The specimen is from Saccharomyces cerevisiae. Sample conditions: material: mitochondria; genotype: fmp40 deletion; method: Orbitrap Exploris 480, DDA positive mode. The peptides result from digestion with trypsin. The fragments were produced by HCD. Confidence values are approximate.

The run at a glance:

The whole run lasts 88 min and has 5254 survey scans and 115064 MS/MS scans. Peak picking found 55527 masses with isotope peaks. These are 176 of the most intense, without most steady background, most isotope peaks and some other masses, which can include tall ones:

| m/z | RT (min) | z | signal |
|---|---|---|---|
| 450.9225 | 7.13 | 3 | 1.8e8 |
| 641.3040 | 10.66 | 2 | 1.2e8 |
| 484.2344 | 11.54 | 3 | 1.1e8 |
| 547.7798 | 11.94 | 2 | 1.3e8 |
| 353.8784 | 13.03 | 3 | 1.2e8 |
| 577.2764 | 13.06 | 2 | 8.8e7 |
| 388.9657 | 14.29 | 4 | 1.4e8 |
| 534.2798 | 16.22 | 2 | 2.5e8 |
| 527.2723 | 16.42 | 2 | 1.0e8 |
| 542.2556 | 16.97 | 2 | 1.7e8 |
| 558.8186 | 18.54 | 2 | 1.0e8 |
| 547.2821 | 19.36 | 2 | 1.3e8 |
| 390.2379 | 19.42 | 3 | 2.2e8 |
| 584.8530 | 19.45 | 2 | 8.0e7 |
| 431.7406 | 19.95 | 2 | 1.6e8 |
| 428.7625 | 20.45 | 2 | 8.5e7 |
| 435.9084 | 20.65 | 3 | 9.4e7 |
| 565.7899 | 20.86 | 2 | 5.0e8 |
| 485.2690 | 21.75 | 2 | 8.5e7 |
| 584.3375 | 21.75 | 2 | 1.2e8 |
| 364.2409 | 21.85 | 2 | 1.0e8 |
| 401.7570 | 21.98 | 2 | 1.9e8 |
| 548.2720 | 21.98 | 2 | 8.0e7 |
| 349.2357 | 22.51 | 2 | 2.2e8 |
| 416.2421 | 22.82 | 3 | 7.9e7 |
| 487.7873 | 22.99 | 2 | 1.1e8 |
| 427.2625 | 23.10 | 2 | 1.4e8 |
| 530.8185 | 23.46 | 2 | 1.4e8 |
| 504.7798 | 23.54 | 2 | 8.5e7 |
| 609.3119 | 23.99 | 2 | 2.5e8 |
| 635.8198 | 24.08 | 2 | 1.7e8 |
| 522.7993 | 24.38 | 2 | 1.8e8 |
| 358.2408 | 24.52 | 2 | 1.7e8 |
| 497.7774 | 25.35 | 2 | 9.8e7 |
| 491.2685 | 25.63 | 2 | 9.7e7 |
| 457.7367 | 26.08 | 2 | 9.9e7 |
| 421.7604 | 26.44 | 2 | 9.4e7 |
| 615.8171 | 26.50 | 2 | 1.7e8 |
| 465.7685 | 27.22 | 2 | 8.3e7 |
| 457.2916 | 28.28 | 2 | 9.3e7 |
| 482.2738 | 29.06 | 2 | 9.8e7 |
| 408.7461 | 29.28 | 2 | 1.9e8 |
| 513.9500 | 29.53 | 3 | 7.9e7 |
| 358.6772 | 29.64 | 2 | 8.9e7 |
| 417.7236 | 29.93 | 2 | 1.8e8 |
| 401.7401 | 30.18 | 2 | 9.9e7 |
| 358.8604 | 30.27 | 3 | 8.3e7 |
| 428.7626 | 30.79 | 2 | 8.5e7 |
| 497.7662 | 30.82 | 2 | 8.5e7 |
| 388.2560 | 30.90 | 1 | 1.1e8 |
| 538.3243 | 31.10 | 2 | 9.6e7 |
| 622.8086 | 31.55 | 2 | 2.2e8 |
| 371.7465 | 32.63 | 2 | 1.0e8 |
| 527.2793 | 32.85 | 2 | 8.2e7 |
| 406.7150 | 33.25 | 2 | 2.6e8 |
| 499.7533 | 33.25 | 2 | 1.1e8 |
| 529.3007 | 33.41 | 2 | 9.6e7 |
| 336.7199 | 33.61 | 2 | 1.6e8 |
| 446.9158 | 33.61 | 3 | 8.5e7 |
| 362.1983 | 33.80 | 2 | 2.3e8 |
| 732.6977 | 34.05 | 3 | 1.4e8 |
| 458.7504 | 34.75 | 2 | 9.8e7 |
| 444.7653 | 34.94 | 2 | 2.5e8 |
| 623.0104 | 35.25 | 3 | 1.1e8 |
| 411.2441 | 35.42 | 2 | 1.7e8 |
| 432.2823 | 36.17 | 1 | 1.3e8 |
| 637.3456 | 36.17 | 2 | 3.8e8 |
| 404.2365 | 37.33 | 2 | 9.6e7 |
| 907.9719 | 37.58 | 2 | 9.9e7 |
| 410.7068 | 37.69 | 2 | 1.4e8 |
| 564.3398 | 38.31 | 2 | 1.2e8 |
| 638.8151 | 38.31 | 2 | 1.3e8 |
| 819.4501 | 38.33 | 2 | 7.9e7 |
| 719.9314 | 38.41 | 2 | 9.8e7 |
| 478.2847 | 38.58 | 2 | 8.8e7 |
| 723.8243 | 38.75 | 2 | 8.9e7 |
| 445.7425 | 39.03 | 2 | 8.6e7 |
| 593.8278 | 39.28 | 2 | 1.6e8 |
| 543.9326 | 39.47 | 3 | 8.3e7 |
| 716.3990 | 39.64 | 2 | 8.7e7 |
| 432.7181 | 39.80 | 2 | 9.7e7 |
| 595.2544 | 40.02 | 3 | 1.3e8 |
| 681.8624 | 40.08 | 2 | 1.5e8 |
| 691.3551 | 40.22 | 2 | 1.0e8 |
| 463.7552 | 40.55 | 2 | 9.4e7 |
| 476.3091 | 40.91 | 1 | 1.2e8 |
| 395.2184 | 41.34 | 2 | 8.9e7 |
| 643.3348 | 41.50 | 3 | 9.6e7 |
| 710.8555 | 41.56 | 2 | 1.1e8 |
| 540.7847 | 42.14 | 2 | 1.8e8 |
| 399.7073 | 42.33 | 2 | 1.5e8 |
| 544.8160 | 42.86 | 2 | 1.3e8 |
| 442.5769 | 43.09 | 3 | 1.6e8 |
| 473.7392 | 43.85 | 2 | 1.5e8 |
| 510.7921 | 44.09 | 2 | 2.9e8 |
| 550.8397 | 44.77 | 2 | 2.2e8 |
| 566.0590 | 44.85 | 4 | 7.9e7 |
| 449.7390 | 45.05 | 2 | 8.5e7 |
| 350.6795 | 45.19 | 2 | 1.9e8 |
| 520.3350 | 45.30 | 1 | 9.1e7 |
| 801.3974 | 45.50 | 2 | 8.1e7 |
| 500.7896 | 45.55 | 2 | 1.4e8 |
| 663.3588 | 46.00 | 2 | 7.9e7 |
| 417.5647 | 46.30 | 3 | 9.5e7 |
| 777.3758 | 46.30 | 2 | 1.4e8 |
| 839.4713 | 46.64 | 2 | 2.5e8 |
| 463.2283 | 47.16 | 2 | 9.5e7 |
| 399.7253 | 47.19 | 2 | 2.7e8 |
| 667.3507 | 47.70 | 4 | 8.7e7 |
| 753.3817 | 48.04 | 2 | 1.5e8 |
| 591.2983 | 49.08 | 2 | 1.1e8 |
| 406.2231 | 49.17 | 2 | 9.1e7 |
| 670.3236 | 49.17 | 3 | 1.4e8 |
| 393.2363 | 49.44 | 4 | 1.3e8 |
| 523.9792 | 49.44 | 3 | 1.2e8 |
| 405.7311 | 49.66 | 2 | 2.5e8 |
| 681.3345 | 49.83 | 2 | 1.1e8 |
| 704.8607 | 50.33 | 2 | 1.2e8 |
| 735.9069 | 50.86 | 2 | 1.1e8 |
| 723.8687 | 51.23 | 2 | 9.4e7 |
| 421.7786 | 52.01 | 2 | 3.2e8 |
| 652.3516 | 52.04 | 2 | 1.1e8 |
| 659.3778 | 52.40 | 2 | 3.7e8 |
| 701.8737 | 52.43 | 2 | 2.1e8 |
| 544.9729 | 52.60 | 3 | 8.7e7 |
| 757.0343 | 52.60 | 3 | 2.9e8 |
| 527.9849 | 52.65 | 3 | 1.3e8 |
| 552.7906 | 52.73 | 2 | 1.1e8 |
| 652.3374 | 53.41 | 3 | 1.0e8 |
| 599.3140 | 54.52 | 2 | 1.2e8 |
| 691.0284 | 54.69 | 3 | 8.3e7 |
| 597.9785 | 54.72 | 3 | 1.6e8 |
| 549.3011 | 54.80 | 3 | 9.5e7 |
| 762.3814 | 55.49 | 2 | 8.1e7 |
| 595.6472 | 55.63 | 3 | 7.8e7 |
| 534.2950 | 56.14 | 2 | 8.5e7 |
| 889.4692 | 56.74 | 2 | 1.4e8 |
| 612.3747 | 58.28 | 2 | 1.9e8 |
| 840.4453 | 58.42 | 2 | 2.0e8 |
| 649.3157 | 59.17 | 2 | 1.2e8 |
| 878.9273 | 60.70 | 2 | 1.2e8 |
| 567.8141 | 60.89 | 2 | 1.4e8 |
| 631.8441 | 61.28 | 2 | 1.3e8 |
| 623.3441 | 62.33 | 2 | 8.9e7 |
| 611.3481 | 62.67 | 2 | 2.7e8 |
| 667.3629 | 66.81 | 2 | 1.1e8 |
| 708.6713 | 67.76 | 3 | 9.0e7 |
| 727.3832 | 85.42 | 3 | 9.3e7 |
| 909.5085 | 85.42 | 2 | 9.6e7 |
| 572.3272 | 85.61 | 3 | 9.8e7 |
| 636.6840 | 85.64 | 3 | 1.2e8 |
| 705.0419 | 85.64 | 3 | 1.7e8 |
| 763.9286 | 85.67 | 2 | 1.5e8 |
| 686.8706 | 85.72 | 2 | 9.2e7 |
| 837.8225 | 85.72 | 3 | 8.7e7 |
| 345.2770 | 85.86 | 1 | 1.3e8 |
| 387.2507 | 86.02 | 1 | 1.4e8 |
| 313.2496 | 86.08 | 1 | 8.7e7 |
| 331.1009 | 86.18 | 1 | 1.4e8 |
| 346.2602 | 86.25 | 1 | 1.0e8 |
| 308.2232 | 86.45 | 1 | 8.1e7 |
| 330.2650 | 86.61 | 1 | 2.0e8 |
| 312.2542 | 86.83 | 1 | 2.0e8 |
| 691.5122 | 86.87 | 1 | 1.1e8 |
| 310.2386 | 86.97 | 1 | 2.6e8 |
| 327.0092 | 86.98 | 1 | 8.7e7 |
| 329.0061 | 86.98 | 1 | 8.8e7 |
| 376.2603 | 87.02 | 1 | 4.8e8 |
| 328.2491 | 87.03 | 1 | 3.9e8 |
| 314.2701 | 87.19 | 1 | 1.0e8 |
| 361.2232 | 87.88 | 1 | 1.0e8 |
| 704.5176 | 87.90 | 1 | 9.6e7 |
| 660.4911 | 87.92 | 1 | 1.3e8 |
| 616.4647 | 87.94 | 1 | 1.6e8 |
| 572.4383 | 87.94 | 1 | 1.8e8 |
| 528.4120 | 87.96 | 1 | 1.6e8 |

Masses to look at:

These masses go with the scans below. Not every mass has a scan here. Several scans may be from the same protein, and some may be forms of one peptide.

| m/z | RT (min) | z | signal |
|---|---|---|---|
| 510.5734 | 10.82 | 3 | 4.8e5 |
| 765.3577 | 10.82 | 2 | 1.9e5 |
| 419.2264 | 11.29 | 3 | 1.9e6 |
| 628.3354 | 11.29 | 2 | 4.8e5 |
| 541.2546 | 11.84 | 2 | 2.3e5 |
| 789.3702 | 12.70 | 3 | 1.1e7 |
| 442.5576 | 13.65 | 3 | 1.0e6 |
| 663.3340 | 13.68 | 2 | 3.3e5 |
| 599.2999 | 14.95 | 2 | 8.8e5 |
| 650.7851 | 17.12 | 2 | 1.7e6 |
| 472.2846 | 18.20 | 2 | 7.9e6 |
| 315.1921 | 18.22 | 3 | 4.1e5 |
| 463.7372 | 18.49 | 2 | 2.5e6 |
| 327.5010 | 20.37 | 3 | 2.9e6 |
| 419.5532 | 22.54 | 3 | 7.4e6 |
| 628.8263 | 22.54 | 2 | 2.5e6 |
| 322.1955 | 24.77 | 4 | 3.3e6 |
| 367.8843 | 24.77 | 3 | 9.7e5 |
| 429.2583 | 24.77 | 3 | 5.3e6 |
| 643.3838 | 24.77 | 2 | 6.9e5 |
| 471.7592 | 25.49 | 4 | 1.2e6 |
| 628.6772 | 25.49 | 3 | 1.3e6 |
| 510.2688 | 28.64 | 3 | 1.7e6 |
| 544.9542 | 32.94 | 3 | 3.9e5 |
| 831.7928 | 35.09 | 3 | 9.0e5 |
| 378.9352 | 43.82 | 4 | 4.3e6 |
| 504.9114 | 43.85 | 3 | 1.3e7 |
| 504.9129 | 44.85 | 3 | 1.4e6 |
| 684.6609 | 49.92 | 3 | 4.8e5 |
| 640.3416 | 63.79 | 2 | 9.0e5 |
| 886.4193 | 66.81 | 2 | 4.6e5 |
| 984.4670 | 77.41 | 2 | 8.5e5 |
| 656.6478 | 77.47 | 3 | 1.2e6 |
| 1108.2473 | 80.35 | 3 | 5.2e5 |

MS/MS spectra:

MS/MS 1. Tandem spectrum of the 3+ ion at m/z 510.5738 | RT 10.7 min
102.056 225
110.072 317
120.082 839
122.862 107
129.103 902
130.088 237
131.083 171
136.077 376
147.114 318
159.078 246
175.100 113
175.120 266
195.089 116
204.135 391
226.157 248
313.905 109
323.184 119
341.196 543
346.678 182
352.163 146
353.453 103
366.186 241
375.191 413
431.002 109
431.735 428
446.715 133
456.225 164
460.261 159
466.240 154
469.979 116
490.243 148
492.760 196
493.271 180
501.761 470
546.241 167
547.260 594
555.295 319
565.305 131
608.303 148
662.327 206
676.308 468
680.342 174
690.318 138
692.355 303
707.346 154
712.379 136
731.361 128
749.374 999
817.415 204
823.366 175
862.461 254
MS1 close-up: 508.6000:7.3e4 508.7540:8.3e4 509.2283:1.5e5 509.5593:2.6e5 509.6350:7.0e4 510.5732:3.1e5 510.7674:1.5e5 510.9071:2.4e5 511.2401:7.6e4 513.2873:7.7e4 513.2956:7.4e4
Fragment assignments:
* 175.120 = y1
* 490.243 = y4
* 547.260 = y5
* 676.308 = y6
* 823.366 = y7
* 707.346 = b6
* 690.318 = b6-NH3
* 102.056 = imm(E)
* 120.082 = imm(F)
* 136.077 = imm(Y)
ID: TKEQGYFEGNNSR (prob. 90%)
Protein: Mitochondrial inner membrane m-AAA protease component YTA12 (YTA12, P40341)

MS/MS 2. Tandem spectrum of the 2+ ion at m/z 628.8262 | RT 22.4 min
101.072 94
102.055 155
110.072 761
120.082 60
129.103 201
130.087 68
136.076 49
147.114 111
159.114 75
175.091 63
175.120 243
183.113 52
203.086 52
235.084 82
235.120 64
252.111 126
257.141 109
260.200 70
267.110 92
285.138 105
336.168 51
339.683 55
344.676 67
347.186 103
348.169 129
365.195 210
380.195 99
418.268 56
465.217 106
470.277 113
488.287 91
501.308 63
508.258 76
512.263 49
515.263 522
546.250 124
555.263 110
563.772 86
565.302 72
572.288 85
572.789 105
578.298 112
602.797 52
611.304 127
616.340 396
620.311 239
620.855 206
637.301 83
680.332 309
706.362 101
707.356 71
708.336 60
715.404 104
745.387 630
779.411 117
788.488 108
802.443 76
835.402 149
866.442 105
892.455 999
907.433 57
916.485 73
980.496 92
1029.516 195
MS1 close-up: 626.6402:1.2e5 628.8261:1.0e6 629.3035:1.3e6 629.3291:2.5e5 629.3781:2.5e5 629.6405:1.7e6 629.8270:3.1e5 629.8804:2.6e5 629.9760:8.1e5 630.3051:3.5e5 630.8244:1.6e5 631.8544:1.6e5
Fragment assignments:
* 175.120 = y1
* 488.287 = y4
* 616.340 = y5
* 745.387 = y6
* 892.455 = y7
* 1029.516 = y8
* 515.263 = y8++
* 572.288 = y9++
* 365.195 = b3
* 512.263 = b4
* 470.277 = y4-H2O
* 563.772 = y9-NH3++
* 347.186 = b3-H2O
* 348.169 = b3-NH3
* 620.311 = precursor-NH3++
* 252.111 = NH internal
* 257.141 = HF-CO internal
* 285.138 = HF internal
* 101.072 = imm(Q)
* 102.055 = imm(E)
* 110.072 = imm(H)
* 120.082 = imm(F)
* 572.789 = y9++ M+1
ID: LNHFEQAIER (prob. 99%)
Protein: Mitochondrial inner membrane m-AAA protease component YTA12 (YTA12, P40341)
Probable co-eluting peptide: TPHEIQEANSVDM[Oxidation]SALK (3+), giving y1 147.114, y2 260.200, b3 336.168, y4 418.268, y5 565.302, b5 578.298, y6 680.332, b7 835.402

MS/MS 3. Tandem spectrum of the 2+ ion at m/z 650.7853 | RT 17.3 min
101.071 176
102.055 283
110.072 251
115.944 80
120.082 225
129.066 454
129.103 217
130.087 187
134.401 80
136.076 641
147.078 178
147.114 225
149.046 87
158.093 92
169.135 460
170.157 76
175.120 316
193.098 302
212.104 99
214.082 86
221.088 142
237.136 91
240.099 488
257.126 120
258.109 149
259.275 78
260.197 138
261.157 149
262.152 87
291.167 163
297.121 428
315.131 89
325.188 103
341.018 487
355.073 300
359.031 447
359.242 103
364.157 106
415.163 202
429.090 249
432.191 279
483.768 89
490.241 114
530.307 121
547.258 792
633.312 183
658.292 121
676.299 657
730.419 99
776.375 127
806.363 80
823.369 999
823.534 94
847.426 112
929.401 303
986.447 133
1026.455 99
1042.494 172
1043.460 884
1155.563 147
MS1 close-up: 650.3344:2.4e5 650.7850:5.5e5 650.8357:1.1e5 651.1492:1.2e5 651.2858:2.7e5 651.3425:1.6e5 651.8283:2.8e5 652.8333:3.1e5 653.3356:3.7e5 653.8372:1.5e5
Against scan 1, the neutral mass is about 229.14 Da lighter. Recurring here: scan 1's y1, y4, y5, y6 and y7.
Fragment assignments:
* 175.120 = y1
* 262.152 = y2
* 490.241 = y4
* 547.258 = y5
* 676.299 = y6
* 823.369 = y7
* 986.447 = y8
* 1043.460 = y9
* 258.109 = b2
* 315.131 = b3
* 158.093 = y1-NH3
* 658.292 = y6-H2O
* 240.099 = b2-H2O
* 297.121 = b3-H2O
* 102.055 = a1
* 101.071 = imm(Q)
* 120.082 = imm(F)
* 136.076 = imm(Y)
ID: EQGYFEGNNSR (prob. 99%)
Protein: Mitochondrial inner membrane m-AAA protease component YTA12 (YTA12, P40341)

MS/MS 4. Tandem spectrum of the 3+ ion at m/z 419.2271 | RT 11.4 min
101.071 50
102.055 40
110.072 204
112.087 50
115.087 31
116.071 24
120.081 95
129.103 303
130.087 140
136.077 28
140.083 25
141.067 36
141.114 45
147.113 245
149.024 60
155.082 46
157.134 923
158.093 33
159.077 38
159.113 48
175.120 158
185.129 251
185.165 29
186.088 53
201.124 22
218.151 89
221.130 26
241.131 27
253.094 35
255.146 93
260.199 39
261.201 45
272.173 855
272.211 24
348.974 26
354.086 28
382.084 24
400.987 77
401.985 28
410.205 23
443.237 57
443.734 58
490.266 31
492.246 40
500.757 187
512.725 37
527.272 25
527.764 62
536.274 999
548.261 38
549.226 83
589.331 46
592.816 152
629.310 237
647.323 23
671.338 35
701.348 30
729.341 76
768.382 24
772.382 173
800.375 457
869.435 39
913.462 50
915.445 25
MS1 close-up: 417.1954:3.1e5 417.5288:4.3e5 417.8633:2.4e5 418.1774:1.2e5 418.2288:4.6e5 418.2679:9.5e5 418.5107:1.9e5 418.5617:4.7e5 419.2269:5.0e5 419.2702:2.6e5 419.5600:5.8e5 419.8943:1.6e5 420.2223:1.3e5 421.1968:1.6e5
Fragment assignments:
* 175.120 = y1
* 272.173 = y2
* 629.310 = y5
* 443.734 = y7++
* 500.757 = y8++
* 536.274 = y9++
* 592.816 = y10++
* 185.129 = b2
* 158.093 = y1-NH3
* 255.146 = y2-NH3
* 768.382 = y6-NH3
* 869.435 = y7-NH3
* 492.246 = y8-NH3++
* 527.272 = y9-H2O++
* 527.764 = y9-NH3++
* 157.134 = a2
* 186.088 = AN internal
* 443.237 = ANTR internal
* 102.055 = imm(E)
* 112.087 = imm(R-NH3)
ID: ALANTRPMEPR (prob. 99%)
Protein: Ubiquinone biosynthesis protein COQ4, mitochondrial (COQ4, O13525)

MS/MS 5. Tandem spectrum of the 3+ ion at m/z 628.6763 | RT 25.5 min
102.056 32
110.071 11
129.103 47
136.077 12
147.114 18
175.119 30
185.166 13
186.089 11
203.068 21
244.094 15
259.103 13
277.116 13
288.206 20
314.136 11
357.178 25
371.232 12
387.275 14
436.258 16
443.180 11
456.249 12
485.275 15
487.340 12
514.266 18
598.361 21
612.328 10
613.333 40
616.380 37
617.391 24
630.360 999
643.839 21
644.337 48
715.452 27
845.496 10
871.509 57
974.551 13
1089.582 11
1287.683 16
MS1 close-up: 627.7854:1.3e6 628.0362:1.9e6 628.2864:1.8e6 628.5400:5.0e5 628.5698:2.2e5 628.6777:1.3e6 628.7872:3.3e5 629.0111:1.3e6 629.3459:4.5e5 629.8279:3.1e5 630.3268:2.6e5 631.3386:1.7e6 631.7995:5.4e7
Fragment assignments:
* 147.114 = y1
* 487.340 = y4
* 616.380 = y5
* 715.452 = y6
* 643.839 = y11++
* 485.275 = b4
* 598.361 = b5
* 456.249 = b8++
* 129.103 = y1-H2O
* 102.056 = imm(E)
ID: LNKEIPTDEEVEAIRK (prob. 90%)
Protein: Mitochondrial inner membrane m-AAA protease component YTA12 (YTA12, P40341)

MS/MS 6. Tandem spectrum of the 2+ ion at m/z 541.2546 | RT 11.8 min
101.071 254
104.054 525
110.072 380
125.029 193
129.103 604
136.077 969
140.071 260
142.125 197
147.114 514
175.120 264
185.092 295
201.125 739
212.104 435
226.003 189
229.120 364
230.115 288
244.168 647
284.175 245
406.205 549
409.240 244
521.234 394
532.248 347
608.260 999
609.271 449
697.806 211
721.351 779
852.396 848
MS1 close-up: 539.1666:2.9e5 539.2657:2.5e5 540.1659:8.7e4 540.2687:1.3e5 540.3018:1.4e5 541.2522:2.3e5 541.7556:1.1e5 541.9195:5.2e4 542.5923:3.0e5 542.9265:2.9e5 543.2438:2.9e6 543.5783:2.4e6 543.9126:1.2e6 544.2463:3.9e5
Fragment assignments:
* 175.120 = y1
* 406.205 = y4
* 521.234 = y5
* 608.260 = y6
* 721.351 = y7
* 852.396 = y8
* 230.115 = b2
* 212.104 = b2-H2O
* 101.071 = a1
* 532.248 = precursor-H2O++
* 201.125 = LS internal
* 104.054 = imm(M)
ID: QTMLSDSSGR (prob. 99%)
Protein: Ubiquinone biosynthesis protein COQ4, mitochondrial (COQ4, O13525)

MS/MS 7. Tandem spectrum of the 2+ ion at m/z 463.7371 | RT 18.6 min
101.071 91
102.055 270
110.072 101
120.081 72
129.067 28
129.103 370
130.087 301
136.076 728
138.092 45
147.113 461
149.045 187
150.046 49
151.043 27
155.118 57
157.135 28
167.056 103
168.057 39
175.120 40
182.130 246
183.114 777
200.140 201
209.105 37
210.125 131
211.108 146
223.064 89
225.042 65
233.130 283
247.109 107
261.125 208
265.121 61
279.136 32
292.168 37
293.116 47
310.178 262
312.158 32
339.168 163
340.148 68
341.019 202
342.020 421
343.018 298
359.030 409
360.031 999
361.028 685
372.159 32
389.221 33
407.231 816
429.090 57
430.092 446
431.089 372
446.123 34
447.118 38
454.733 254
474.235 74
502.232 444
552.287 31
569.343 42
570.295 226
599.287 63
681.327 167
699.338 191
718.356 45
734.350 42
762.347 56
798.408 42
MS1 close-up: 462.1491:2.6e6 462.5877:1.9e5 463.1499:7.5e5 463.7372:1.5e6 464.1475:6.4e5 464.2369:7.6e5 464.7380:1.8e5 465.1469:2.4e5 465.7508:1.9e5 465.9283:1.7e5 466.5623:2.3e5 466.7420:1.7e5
Fragment assignments:
* 147.113 = y1
* 310.178 = y2
* 407.231 = y3
* 570.295 = y4
* 699.338 = y5
* 798.408 = y6
* 129.103 = y1-H2O
* 130.087 = y1-NH3
* 292.168 = y2-H2O
* 389.221 = y3-H2O
* 552.287 = y4-H2O
* 681.327 = y5-H2O
* 210.125 = b2-H2O
* 211.108 = b2-NH3
* 339.168 = b3-H2O
* 340.148 = b3-NH3
* 502.232 = b4-H2O
* 599.287 = b5-H2O
* 762.347 = b6-H2O
* 101.071 = a1
* 200.140 = a2
* 454.733 = precursor-H2O++
* 102.055 = imm(E)
* 136.076 = imm(Y)
ID: QVEYPYK (prob. 99%)
Protein: Mitochondrial genome maintenance protein MGM101 (MGM101, P32787)

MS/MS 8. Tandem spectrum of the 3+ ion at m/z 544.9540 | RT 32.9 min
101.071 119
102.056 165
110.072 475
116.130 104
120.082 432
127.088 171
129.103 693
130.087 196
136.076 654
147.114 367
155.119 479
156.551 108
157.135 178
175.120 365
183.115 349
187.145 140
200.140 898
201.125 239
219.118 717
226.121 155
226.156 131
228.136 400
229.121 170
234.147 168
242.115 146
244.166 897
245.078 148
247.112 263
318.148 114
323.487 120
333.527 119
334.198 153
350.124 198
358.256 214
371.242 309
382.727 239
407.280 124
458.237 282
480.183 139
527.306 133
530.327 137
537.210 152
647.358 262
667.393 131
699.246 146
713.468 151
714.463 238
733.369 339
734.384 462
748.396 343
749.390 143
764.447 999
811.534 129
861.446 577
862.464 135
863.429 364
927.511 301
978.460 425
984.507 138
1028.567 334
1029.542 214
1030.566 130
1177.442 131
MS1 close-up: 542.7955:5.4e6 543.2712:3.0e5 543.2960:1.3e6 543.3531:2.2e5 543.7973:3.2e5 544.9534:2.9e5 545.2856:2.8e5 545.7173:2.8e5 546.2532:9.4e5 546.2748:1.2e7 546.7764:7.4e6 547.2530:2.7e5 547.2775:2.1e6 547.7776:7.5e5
Fragment assignments:
* 175.120 = y1
* 530.327 = y4
* 667.393 = y5
* 334.198 = y5++
* 764.447 = y6
* 382.727 = y6++
* 927.511 = y7
* 1028.567 = y8
* 247.112 = b2
* 318.148 = b3
* 183.115 = b2-CH4SO
* 219.118 = a2
* 102.056 = imm(E)
* 110.072 = imm(H)
* 136.076 = imm(Y)
ID: M[Oxidation]VASTVTYPHEILR (prob. 99%)
Protein: Mitochondrial nicotinamide adenine dinucleotide transporter 2 (YEA6, P39953)

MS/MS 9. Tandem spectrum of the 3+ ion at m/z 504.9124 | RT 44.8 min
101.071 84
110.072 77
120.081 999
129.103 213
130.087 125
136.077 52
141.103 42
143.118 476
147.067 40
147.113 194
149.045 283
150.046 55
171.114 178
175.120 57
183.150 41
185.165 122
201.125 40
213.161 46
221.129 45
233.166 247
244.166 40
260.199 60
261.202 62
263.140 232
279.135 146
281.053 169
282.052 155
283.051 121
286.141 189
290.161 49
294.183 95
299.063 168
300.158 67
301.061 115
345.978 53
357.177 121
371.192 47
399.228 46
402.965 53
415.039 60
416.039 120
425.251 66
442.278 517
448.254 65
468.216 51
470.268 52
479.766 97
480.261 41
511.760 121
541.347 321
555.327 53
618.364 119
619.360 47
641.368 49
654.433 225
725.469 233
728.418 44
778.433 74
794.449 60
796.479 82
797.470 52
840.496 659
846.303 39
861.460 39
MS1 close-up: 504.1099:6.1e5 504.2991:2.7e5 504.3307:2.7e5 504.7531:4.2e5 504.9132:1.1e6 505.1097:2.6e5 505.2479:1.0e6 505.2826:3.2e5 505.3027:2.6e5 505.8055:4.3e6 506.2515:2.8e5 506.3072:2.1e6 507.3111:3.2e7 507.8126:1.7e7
Fragment assignments:
* 147.113 = y1
* 294.183 = y2
* 641.368 = y5
* 778.433 = y6
* 511.760 = y8++
* 129.103 = y1-H2O
* 130.087 = y1-NH3
* 861.460 = y7-CH4SO
* 479.766 = y8-CH4SO++
* 233.166 = a2
* 110.072 = imm(H)
* 120.081 = imm(F)
* 136.077 = imm(Y)
ID: FIDDPM[Oxidation]HAYIFK (prob. 90%)
Protein: Ubiquinone biosynthesis protein COQ4, mitochondrial (COQ4, O13525)

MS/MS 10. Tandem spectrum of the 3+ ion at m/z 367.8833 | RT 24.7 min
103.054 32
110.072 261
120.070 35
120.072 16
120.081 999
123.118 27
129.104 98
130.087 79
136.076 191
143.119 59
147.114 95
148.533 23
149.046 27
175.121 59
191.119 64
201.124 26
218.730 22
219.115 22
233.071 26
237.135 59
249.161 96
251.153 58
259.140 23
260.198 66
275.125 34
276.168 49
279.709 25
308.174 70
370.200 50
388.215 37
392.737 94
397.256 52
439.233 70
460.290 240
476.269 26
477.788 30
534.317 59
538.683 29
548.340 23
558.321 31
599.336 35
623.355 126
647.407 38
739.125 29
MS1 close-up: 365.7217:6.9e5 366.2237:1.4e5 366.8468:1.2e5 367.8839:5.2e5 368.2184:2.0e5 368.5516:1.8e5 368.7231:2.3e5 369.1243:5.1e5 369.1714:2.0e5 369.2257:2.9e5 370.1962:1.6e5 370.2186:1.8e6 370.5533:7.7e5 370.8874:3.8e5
Fragment assignments:
* 147.114 = y1
* 260.198 = y2
* 397.256 = y3
* 534.317 = y4
* 647.407 = y5
* 392.737 = y6++
* 477.788 = y8++
* 219.115 = b2
* 129.104 = y1-H2O
* 130.087 = y1-NH3
* 191.119 = a2
* 237.135 = VH internal
* 251.153 = HL internal
* 275.125 = HH internal
* 308.174 = AVH internal
* 388.215 = HLH internal
* 110.072 = imm(H)
* 120.081 = imm(F)
ID: FAVHLHHLK (prob. 99%)
Protein: Mitochondrial inner membrane m-AAA protease component YTA12 (YTA12, P40341)

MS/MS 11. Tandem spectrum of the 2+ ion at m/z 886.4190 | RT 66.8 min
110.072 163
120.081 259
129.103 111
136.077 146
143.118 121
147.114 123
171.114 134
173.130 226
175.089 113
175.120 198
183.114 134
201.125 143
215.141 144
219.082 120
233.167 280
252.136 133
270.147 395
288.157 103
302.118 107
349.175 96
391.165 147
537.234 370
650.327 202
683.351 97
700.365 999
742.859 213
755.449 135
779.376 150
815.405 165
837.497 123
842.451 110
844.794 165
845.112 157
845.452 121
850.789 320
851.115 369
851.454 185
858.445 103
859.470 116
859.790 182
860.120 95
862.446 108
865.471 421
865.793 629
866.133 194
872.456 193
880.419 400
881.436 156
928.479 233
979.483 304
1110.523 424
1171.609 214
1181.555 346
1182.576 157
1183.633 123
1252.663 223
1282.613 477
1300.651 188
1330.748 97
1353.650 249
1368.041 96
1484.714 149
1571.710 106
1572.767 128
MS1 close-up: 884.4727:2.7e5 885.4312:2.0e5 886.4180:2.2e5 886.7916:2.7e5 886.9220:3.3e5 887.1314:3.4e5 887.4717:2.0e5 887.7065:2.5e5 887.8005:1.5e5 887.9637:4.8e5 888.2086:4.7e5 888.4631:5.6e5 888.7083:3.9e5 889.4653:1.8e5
Fragment assignments:
* 147.114 = y1
* 349.175 = y3
* 537.234 = y5
* 650.327 = y6
* 779.376 = y7
* 880.419 = y8
* 979.483 = y9
* 1110.523 = y10
* 1181.555 = y11
* 1282.613 = y12
* 1353.650 = y13
* 1484.714 = y14
* 742.859 = y14++
* 1571.710 = y15
* 201.125 = b2
* 288.157 = b3
* 129.103 = y1-H2O
* 183.114 = b2-H2O
* 270.147 = b3-H2O
* 173.130 = a2
* 391.165 = TSMA internal
ID: VTSMATAMVTELGMSDK (prob. 99%)
Protein: Mitochondrial inner membrane m-AAA protease component YTA12 (YTA12, P40341)

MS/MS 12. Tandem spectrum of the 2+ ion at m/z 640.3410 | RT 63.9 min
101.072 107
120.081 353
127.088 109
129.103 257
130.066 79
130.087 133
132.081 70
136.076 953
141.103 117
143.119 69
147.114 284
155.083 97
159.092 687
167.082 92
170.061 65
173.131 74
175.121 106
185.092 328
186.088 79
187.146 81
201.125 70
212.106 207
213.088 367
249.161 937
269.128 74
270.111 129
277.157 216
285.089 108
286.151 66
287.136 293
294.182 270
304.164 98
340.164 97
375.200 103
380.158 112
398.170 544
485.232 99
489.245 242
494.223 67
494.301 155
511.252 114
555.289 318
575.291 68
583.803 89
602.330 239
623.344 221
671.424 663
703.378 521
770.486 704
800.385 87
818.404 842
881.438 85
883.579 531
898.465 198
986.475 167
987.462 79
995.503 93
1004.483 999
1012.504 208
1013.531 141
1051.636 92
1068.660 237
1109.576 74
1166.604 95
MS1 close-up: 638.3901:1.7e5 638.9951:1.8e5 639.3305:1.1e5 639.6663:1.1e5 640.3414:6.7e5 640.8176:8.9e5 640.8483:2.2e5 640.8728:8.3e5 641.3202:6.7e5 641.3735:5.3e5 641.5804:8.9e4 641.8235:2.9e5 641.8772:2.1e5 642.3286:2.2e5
Fragment assignments:
* 147.114 = y1
* 294.182 = y2
* 494.301 = y4
* 623.344 = y5
* 898.465 = y7
* 1012.504 = y8
* 1109.576 = y9
* 555.289 = y9++
* 1166.604 = y10
* 583.803 = y10++
* 986.475 = b9
* 129.103 = y1-H2O
* 130.087 = y1-NH3
* 277.157 = y2-NH3
* 881.438 = y7-NH3
* 995.503 = y8-NH3
* 575.291 = y10-NH3++
* 143.119 = a2
* 269.128 = GPN internal
* 340.164 = PNQ internal
* 101.072 = imm(Q)
* 120.081 = imm(F)
ID: LGPNQFESIFK (prob. 99%)
Protein: Mitochondrial adapter protein MCP1 (MCP1, Q12106)

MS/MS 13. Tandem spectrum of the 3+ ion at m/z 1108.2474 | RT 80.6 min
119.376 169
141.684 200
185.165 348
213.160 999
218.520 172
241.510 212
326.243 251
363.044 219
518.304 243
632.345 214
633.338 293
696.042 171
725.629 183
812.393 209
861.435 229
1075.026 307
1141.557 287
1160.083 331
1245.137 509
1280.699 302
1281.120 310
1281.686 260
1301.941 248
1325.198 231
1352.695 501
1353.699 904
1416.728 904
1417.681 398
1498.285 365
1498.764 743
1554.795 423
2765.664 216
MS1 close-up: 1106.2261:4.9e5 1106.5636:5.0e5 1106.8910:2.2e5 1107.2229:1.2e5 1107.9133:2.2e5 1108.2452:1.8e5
Fragment assignments:
* 632.345 = y5
* 1141.557 = y10
* 861.435 = y15++
* 1075.026 = y19++
* 1160.083 = y21++
* 1245.137 = y23++
* 1352.695 = y26++
* 1416.728 = y28++
* 1554.795 = y30++
* 213.160 = b2
* 326.243 = b3
* 185.165 = a2
ID: VLIYGAGSAGLGIADQIVNHMVTHGVDKEEAR isolated at M+2 (prob. 90%)
Protein: NAD-dependent malic enzyme, mitochondrial (MAE1, P36013)

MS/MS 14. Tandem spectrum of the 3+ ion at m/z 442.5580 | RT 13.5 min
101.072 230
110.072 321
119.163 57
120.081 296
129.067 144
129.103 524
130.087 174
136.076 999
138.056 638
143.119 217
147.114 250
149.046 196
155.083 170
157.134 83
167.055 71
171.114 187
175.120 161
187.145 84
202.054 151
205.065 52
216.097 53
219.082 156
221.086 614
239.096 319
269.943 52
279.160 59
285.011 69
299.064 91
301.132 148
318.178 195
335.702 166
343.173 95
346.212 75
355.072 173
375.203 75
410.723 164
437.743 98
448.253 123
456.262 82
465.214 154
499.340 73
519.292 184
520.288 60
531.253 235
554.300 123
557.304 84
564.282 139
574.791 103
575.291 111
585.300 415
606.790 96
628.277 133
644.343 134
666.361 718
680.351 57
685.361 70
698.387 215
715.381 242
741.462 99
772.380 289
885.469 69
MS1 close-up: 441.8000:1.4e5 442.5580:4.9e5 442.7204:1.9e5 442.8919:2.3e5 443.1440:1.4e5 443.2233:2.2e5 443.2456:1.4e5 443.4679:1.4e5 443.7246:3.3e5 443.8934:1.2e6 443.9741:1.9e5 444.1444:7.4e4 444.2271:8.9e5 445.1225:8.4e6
Fragment assignments:
* 147.114 = y1
* 318.178 = y3
* 465.214 = y4
* 628.277 = y5
* 606.790 = y10++
* 456.262 = b4
* 585.300 = b5
* 698.387 = b6
* 129.103 = y1-H2O
* 130.087 = y1-NH3
* 564.282 = y5-CH4SO
* 574.791 = y10-CH4SO++
* 157.134 = a2
* 557.304 = a5
* 343.173 = ARD internal
* 136.076 = imm(Y)
* 575.291 = y10-CH4SO++ M+1
ID: LARDELYM[Oxidation]GNK (prob. 99%)
Protein: NAD-dependent malic enzyme, mitochondrial (MAE1, P36013)

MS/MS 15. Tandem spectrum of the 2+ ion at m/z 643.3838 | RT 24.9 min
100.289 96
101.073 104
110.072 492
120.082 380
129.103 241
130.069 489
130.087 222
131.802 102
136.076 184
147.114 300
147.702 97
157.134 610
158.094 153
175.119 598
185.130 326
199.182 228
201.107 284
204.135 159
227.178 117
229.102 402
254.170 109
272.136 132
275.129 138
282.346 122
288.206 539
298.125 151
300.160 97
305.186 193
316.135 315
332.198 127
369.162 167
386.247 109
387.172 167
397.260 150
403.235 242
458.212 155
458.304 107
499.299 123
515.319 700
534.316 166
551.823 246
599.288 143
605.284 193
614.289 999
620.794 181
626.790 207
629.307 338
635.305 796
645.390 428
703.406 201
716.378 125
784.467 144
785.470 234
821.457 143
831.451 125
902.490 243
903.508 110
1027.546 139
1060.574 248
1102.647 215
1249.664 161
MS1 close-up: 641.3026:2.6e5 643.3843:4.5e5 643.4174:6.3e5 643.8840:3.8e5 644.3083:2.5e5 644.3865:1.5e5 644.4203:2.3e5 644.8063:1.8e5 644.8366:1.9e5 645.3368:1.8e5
Relative to scan 10, this peptide measures about 184.12 Da heavier. The two peak together, so the shorter may have broken off the longer in the ion source. Shared peaks include scan 10's y1, y3 and y4. Moved by the same mass: scan 10's b2 to 403.235 (b4 here).
Fragment assignments:
* 147.114 = y1
* 397.260 = y3
* 534.316 = y4
* 784.467 = y6
* 185.130 = b2
* 332.198 = b3
* 403.235 = b4
* 129.103 = y1-H2O
* 130.087 = y1-NH3
* 157.134 = a2
* 110.072 = imm(H)
* 120.082 = imm(F)
ID: AIFAVHLHHLK (prob. 99%)
Protein: Mitochondrial inner membrane m-AAA protease component YTA12 (YTA12, P40341)

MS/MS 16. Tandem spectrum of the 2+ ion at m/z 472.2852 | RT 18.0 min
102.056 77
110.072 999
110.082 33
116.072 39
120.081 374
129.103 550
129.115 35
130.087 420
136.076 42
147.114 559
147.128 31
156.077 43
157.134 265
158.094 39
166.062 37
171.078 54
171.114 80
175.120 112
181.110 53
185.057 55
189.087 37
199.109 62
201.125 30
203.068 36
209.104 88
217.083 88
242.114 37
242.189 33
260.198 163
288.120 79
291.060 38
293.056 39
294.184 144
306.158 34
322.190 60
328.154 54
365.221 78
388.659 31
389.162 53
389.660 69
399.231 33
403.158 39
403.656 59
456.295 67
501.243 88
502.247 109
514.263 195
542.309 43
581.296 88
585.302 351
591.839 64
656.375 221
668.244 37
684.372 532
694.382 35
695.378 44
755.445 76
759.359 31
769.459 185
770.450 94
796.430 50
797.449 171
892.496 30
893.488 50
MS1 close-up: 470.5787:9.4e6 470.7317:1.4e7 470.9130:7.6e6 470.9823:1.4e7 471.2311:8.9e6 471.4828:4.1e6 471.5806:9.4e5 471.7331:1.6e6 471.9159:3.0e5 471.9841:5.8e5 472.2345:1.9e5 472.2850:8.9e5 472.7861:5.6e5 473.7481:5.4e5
Fragment assignments:
* 147.114 = y1
* 260.198 = y2
* 514.263 = b4
* 585.302 = b5
* 684.372 = b6
* 797.449 = b7
* 129.103 = y1-H2O
* 130.087 = y1-NH3
* 242.189 = y2-H2O
* 129.115 = a1
* 656.375 = a6
* 769.459 = a7
* 102.056 = imm(E)
ID: RLEDAVLK (prob. 99%)
Protein: Mitochondrial inner membrane m-AAA protease component YTA12 (YTA12, P40341)

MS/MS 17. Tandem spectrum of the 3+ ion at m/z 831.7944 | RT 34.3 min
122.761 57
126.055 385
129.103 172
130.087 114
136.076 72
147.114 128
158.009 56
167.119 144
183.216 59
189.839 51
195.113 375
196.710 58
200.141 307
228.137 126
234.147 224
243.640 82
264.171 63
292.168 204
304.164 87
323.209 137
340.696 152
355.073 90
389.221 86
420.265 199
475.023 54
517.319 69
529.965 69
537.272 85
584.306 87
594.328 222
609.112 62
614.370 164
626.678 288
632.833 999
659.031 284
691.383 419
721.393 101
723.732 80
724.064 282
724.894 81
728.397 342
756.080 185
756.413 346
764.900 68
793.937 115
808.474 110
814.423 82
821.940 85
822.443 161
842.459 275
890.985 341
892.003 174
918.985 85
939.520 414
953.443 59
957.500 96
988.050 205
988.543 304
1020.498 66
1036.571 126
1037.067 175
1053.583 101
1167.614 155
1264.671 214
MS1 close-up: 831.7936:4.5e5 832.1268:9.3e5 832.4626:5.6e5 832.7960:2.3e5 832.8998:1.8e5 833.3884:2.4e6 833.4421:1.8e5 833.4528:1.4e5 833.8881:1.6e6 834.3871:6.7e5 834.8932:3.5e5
Fragment assignments:
* 147.114 = y1
* 234.147 = y2
* 728.397 = y7
* 1167.614 = y11
* 584.306 = y11++
* 1264.671 = y12
* 632.833 = y12++
* 793.937 = y15++
* 842.459 = y16++
* 890.985 = y17++
* 939.520 = y18++
* 988.050 = y19++
* 1036.571 = y20++
* 723.732 = y21+++
* 228.137 = b2
* 129.103 = y1-H2O
* 130.087 = y1-NH3
* 200.141 = a2
* 292.168 = PPP internal
* 323.209 = PPK internal
* 389.221 = PPPP internal
* 420.265 = PPPK internal
* 517.319 = PPPPK internal
* 537.272 = PPLND internal
* 614.370 = PPPPPK internal
* 1037.067 = y20++ M+1
ID: NIPPPPPPPPPKPPLNDPSNPVSK (prob. 99%)
Protein: Mitochondrial inner membrane m-AAA protease component YTA12 (YTA12, P40341)

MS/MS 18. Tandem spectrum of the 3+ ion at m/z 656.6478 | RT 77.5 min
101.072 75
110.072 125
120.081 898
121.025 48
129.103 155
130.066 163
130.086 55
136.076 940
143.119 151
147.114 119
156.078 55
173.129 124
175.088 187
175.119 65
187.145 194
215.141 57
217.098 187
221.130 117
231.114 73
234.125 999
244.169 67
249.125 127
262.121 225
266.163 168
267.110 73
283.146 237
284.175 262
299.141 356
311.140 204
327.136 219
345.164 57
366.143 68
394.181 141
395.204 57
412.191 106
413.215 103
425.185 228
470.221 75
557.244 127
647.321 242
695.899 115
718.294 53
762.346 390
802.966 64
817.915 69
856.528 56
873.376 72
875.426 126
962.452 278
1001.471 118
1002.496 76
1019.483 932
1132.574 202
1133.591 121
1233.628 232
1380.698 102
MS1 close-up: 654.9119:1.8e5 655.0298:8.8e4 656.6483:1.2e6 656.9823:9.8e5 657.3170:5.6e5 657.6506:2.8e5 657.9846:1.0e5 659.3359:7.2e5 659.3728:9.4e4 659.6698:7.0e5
Fragment assignments:
* 147.114 = y1
* 284.175 = y2
* 413.215 = y3
* 647.321 = y5
* 762.346 = y6
* 875.426 = y7
* 962.452 = y8
* 1019.483 = y9
* 1132.574 = y10
* 1233.628 = y11
* 1380.698 = y12
* 262.121 = b2
* 425.185 = b3
* 129.103 = y1-H2O
* 130.086 = y1-NH3
* 266.163 = y2-H2O
* 395.204 = y3-H2O
* 1001.471 = y9-H2O
* 718.294 = b5-NH3
* 234.125 = a2
* 187.145 = TI-CO internal
* 215.141 = TI internal
* 221.130 = FT-CO internal
* 231.114 = FT-H2O internal
* 249.125 = FT internal
* 267.110 = EH internal
* 283.146 = FY-CO internal
* 299.141 = YY-CO internal
* 311.140 = FY internal
* 327.136 = YY internal
* 394.181 = YFT-H2O internal
* 412.191 = YFT internal
* 110.072 = imm(H)
* 120.081 = imm(F)
* 136.076 = imm(Y)
ID: NFYYFTIGSIDSFEHK (prob. 99%)
Protein: Mitochondrial inner membrane m-AAA protease component YTA12 (YTA12, P40341)

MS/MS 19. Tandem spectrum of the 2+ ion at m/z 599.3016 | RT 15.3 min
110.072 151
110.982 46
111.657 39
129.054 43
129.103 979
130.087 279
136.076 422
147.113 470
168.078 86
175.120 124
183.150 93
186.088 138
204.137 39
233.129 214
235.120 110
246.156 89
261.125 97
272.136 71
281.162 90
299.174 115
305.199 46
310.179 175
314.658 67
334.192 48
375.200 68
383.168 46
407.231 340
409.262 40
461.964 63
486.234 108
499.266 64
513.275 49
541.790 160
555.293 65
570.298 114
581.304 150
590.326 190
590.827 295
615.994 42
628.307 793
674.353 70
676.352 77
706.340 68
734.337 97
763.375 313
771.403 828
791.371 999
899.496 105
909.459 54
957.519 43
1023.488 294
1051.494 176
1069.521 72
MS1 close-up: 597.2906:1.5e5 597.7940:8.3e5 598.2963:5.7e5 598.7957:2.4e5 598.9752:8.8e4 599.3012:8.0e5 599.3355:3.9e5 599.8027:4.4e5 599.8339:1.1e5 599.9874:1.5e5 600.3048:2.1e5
Compared with scan 7, the neutral mass is about 271.13 Da heavier. Shared peaks include scan 7's y1, y2, y3 and y4.
Fragment assignments:
* 147.113 = y1
* 310.179 = y2
* 407.231 = y3
* 570.298 = y4
* 541.790 = y8++
* 272.136 = b2
* 499.266 = b4
* 628.307 = b5
* 314.658 = b5++
* 791.371 = b6
* 1051.494 = b8
* 129.103 = y1-H2O
* 130.087 = y1-NH3
* 383.168 = b3-NH3
* 763.375 = a6
* 233.129 = YP-CO internal
* 261.125 = YP internal
* 136.076 = imm(Y)
ID: DRQVEYPYK (prob. 99%)
Protein: Mitochondrial genome maintenance protein MGM101 (MGM101, P32787)

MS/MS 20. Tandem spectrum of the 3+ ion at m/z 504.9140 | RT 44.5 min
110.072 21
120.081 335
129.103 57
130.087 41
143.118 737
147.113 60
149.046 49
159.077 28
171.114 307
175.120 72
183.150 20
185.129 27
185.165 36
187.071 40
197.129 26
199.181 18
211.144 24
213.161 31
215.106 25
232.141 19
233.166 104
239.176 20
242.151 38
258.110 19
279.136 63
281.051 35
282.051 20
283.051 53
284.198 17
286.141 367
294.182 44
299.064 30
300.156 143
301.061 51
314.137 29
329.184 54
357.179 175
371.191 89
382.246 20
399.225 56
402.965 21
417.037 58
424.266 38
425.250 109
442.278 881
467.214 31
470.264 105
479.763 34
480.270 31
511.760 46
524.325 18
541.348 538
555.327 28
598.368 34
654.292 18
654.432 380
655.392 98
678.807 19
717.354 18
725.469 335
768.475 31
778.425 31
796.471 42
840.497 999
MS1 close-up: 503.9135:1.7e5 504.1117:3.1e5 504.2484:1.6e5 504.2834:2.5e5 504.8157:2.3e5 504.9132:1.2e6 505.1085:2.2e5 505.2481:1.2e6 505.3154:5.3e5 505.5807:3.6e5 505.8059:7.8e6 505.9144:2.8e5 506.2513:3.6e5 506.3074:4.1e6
The same precursor as scan 9 and at about the same time. Recurring here: that scan's y1, y2, y6 and y8++.
Fragment assignments:
* 147.113 = y1
* 294.182 = y2
* 778.425 = y6
* 511.760 = y8++
* 129.103 = y1-H2O
* 130.087 = y1-NH3
* 479.763 = y8-CH4SO++
* 233.166 = a2
* 110.072 = imm(H)
* 120.081 = imm(F)
ID: FIDDPM[Oxidation]HAYIFK (prob. 90%)
Protein: Ubiquinone biosynthesis protein COQ4, mitochondrial (COQ4, O13525)

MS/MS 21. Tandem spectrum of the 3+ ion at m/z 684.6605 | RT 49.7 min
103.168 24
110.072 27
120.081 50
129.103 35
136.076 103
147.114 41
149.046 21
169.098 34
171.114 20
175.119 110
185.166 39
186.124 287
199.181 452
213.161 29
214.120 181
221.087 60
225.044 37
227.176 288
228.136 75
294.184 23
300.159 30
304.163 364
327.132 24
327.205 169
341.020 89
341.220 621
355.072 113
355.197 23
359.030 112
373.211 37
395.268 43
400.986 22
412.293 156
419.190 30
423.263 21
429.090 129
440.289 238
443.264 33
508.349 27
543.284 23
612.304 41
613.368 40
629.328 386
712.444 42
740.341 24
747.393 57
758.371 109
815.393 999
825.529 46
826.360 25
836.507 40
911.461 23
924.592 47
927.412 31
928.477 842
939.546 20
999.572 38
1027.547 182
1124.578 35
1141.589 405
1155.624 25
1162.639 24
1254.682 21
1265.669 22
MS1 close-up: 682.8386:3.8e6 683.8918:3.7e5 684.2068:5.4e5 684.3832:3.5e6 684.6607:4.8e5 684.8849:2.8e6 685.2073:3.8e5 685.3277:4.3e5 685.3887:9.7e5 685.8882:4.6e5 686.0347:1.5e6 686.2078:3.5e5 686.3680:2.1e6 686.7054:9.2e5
Fragment assignments:
* 147.114 = y1
* 294.184 = y2
* 826.360 = y8
* 927.412 = y9
* 129.103 = y1-H2O
* 169.098 = b2-H2O
* 110.072 = imm(H)
* 120.081 = imm(F)
ID: VSEELHFPSVTSGASDDFK (prob. 60%)
Protein: Mitochondrial inner membrane m-AAA protease component YTA12 (YTA12, P40341), if the peptide is right

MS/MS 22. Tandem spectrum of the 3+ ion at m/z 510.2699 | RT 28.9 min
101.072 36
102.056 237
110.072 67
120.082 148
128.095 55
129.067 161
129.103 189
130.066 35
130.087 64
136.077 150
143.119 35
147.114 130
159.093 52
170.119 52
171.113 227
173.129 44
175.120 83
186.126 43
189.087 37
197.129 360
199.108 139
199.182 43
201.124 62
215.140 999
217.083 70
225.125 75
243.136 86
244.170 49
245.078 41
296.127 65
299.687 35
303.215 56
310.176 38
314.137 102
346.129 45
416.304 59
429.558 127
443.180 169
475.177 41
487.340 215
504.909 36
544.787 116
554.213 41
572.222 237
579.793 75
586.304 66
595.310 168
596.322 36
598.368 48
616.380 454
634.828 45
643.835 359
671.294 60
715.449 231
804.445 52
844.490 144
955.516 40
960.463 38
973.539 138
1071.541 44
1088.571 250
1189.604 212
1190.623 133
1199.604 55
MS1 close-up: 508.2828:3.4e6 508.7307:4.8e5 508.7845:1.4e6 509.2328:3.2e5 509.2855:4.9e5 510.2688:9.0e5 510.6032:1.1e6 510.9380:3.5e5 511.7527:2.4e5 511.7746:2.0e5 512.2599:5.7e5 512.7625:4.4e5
Against scan 5, this peptide measures about 355.22 Da lighter. Recurring here: that scan's y1, y4, y5, y6 and y11++. Shifted by that mass: that scan's b5 to 243.136 (b2 here).
Fragment assignments:
* 147.114 = y1
* 303.215 = y2
* 416.304 = y3
* 487.340 = y4
* 244.170 = y4++
* 616.380 = y5
* 715.449 = y6
* 844.490 = y7
* 973.539 = y8
* 1088.571 = y9
* 544.787 = y9++
* 1189.604 = y10
* 595.310 = y10++
* 643.835 = y11++
* 429.558 = y11+++
* 243.136 = b2
* 129.103 = y1-H2O
* 130.087 = y1-NH3
* 598.368 = y5-H2O
* 299.687 = y5-H2O++
* 955.516 = y8-H2O
* 1071.541 = y9-NH3
* 586.304 = y10-H2O++
* 634.828 = y11-H2O++
* 225.125 = b2-H2O
* 102.056 = a1
* 215.140 = a2
* 171.113 = PT-CO internal
* 189.087 = TD-CO internal
* 199.108 = PT internal
* 217.083 = TD internal
* 245.078 = DE internal
* 296.127 = PTD-H2O internal
* 314.137 = PTD internal
* 346.129 = TDE internal
* 443.180 = PTDE internal
* 572.222 = PTDEE internal
* 671.294 = PTDEEV internal
ID: EIPTDEEVEAIRK (prob. 99%)
Protein: Mitochondrial inner membrane m-AAA protease component YTA12 (YTA12, P40341)

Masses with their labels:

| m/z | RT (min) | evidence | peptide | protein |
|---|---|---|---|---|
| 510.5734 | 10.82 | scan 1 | TKEQGYFEGNNSR | YTA12 |
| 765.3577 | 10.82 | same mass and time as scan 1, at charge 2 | TKEQGYFEGNNSR | YTA12 |
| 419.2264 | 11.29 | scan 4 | ALANTRPMEPR | COQ4 |
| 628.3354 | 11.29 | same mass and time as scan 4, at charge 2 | ALANTRPMEPR | COQ4 |
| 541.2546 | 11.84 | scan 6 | QTMLSDSSGR | COQ4 |
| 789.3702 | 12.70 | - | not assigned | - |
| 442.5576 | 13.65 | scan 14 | LARDELYM[Oxidation]GNK | MAE1 |
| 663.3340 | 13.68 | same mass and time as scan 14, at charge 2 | LARDELYM[Oxidation]GNK | MAE1 |
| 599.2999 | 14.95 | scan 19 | DRQVEYPYK | MGM101 |
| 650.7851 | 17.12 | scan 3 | EQGYFEGNNSR | YTA12 |
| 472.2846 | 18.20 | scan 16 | RLEDAVLK | YTA12 |
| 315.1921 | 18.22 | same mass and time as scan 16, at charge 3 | RLEDAVLK | YTA12 |
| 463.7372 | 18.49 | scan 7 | QVEYPYK | MGM101 |
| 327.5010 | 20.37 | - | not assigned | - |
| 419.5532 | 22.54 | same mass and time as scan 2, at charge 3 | LNHFEQAIER | YTA12 |
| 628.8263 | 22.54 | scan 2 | LNHFEQAIER | YTA12 |
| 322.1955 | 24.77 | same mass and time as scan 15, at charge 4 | AIFAVHLHHLK | YTA12 |
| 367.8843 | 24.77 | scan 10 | FAVHLHHLK | YTA12 |
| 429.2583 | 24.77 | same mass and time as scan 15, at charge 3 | AIFAVHLHHLK | YTA12 |
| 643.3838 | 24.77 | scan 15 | AIFAVHLHHLK | YTA12 |
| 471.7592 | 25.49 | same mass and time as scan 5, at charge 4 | LNKEIPTDEEVEAIRK | YTA12 |
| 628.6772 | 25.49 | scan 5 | LNKEIPTDEEVEAIRK | YTA12 |
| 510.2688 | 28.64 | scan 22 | EIPTDEEVEAIRK | YTA12 |
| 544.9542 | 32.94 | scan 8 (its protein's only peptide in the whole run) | M[Oxidation]VASTVTYPHEILR | YEA6 (rests on one peptide) |
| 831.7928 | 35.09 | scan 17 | NIPPPPPPPPPKPPLNDPSNPVSK | YTA12 |
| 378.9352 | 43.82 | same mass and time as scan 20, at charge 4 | FIDDPM[Oxidation]HAYIFK | COQ4 |
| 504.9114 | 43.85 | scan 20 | FIDDPM[Oxidation]HAYIFK | COQ4 |
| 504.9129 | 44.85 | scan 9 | FIDDPM[Oxidation]HAYIFK | COQ4 |
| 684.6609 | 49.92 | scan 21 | VSEELHFPSVTSGASDDFK (uncertain) | YTA12, if the peptide is right |
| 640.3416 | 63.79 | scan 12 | LGPNQFESIFK | MCP1 |
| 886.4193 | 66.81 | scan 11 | VTSMATAMVTELGMSDK | YTA12 |
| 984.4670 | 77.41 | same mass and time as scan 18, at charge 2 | NFYYFTIGSIDSFEHK | YTA12 |
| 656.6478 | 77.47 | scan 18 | NFYYFTIGSIDSFEHK | YTA12 |
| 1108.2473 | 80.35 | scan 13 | VLIYGAGSAGLGIADQIVNHMVTHGVDKEEAR isolated at M+2 | MAE1 |

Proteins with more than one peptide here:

- Scans 1, 2, 3, 5, 10, 11, 15, 16, 17, 18 and 22: 11 peptides of Mitochondrial inner membrane m-AAA protease component YTA12 (YTA12, P40341). These scans cover residues 60-75, 106-113, 140-176, 250-265, 526-536, 581-590 and 693-709 of its 825 residues. Scan 21 may belong here too.
- Scans 4, 6, 9 and 20: 3 peptides of Ubiquinone biosynthesis protein COQ4, mitochondrial (COQ4, O13525). These scans cover residues 73-83, 134-143 and 193-204 of its 335 residues.
- Scans 7 and 19: 2 peptides of Mitochondrial genome maintenance protein MGM101 (MGM101, P32787). These scans cover residues 261-269 of its 269 residues.
- Scans 13 and 14: 2 peptides of NAD-dependent malic enzyme, mitochondrial (MAE1, P36013). These scans cover residues 288-298 and 382-413 of its 669 residues.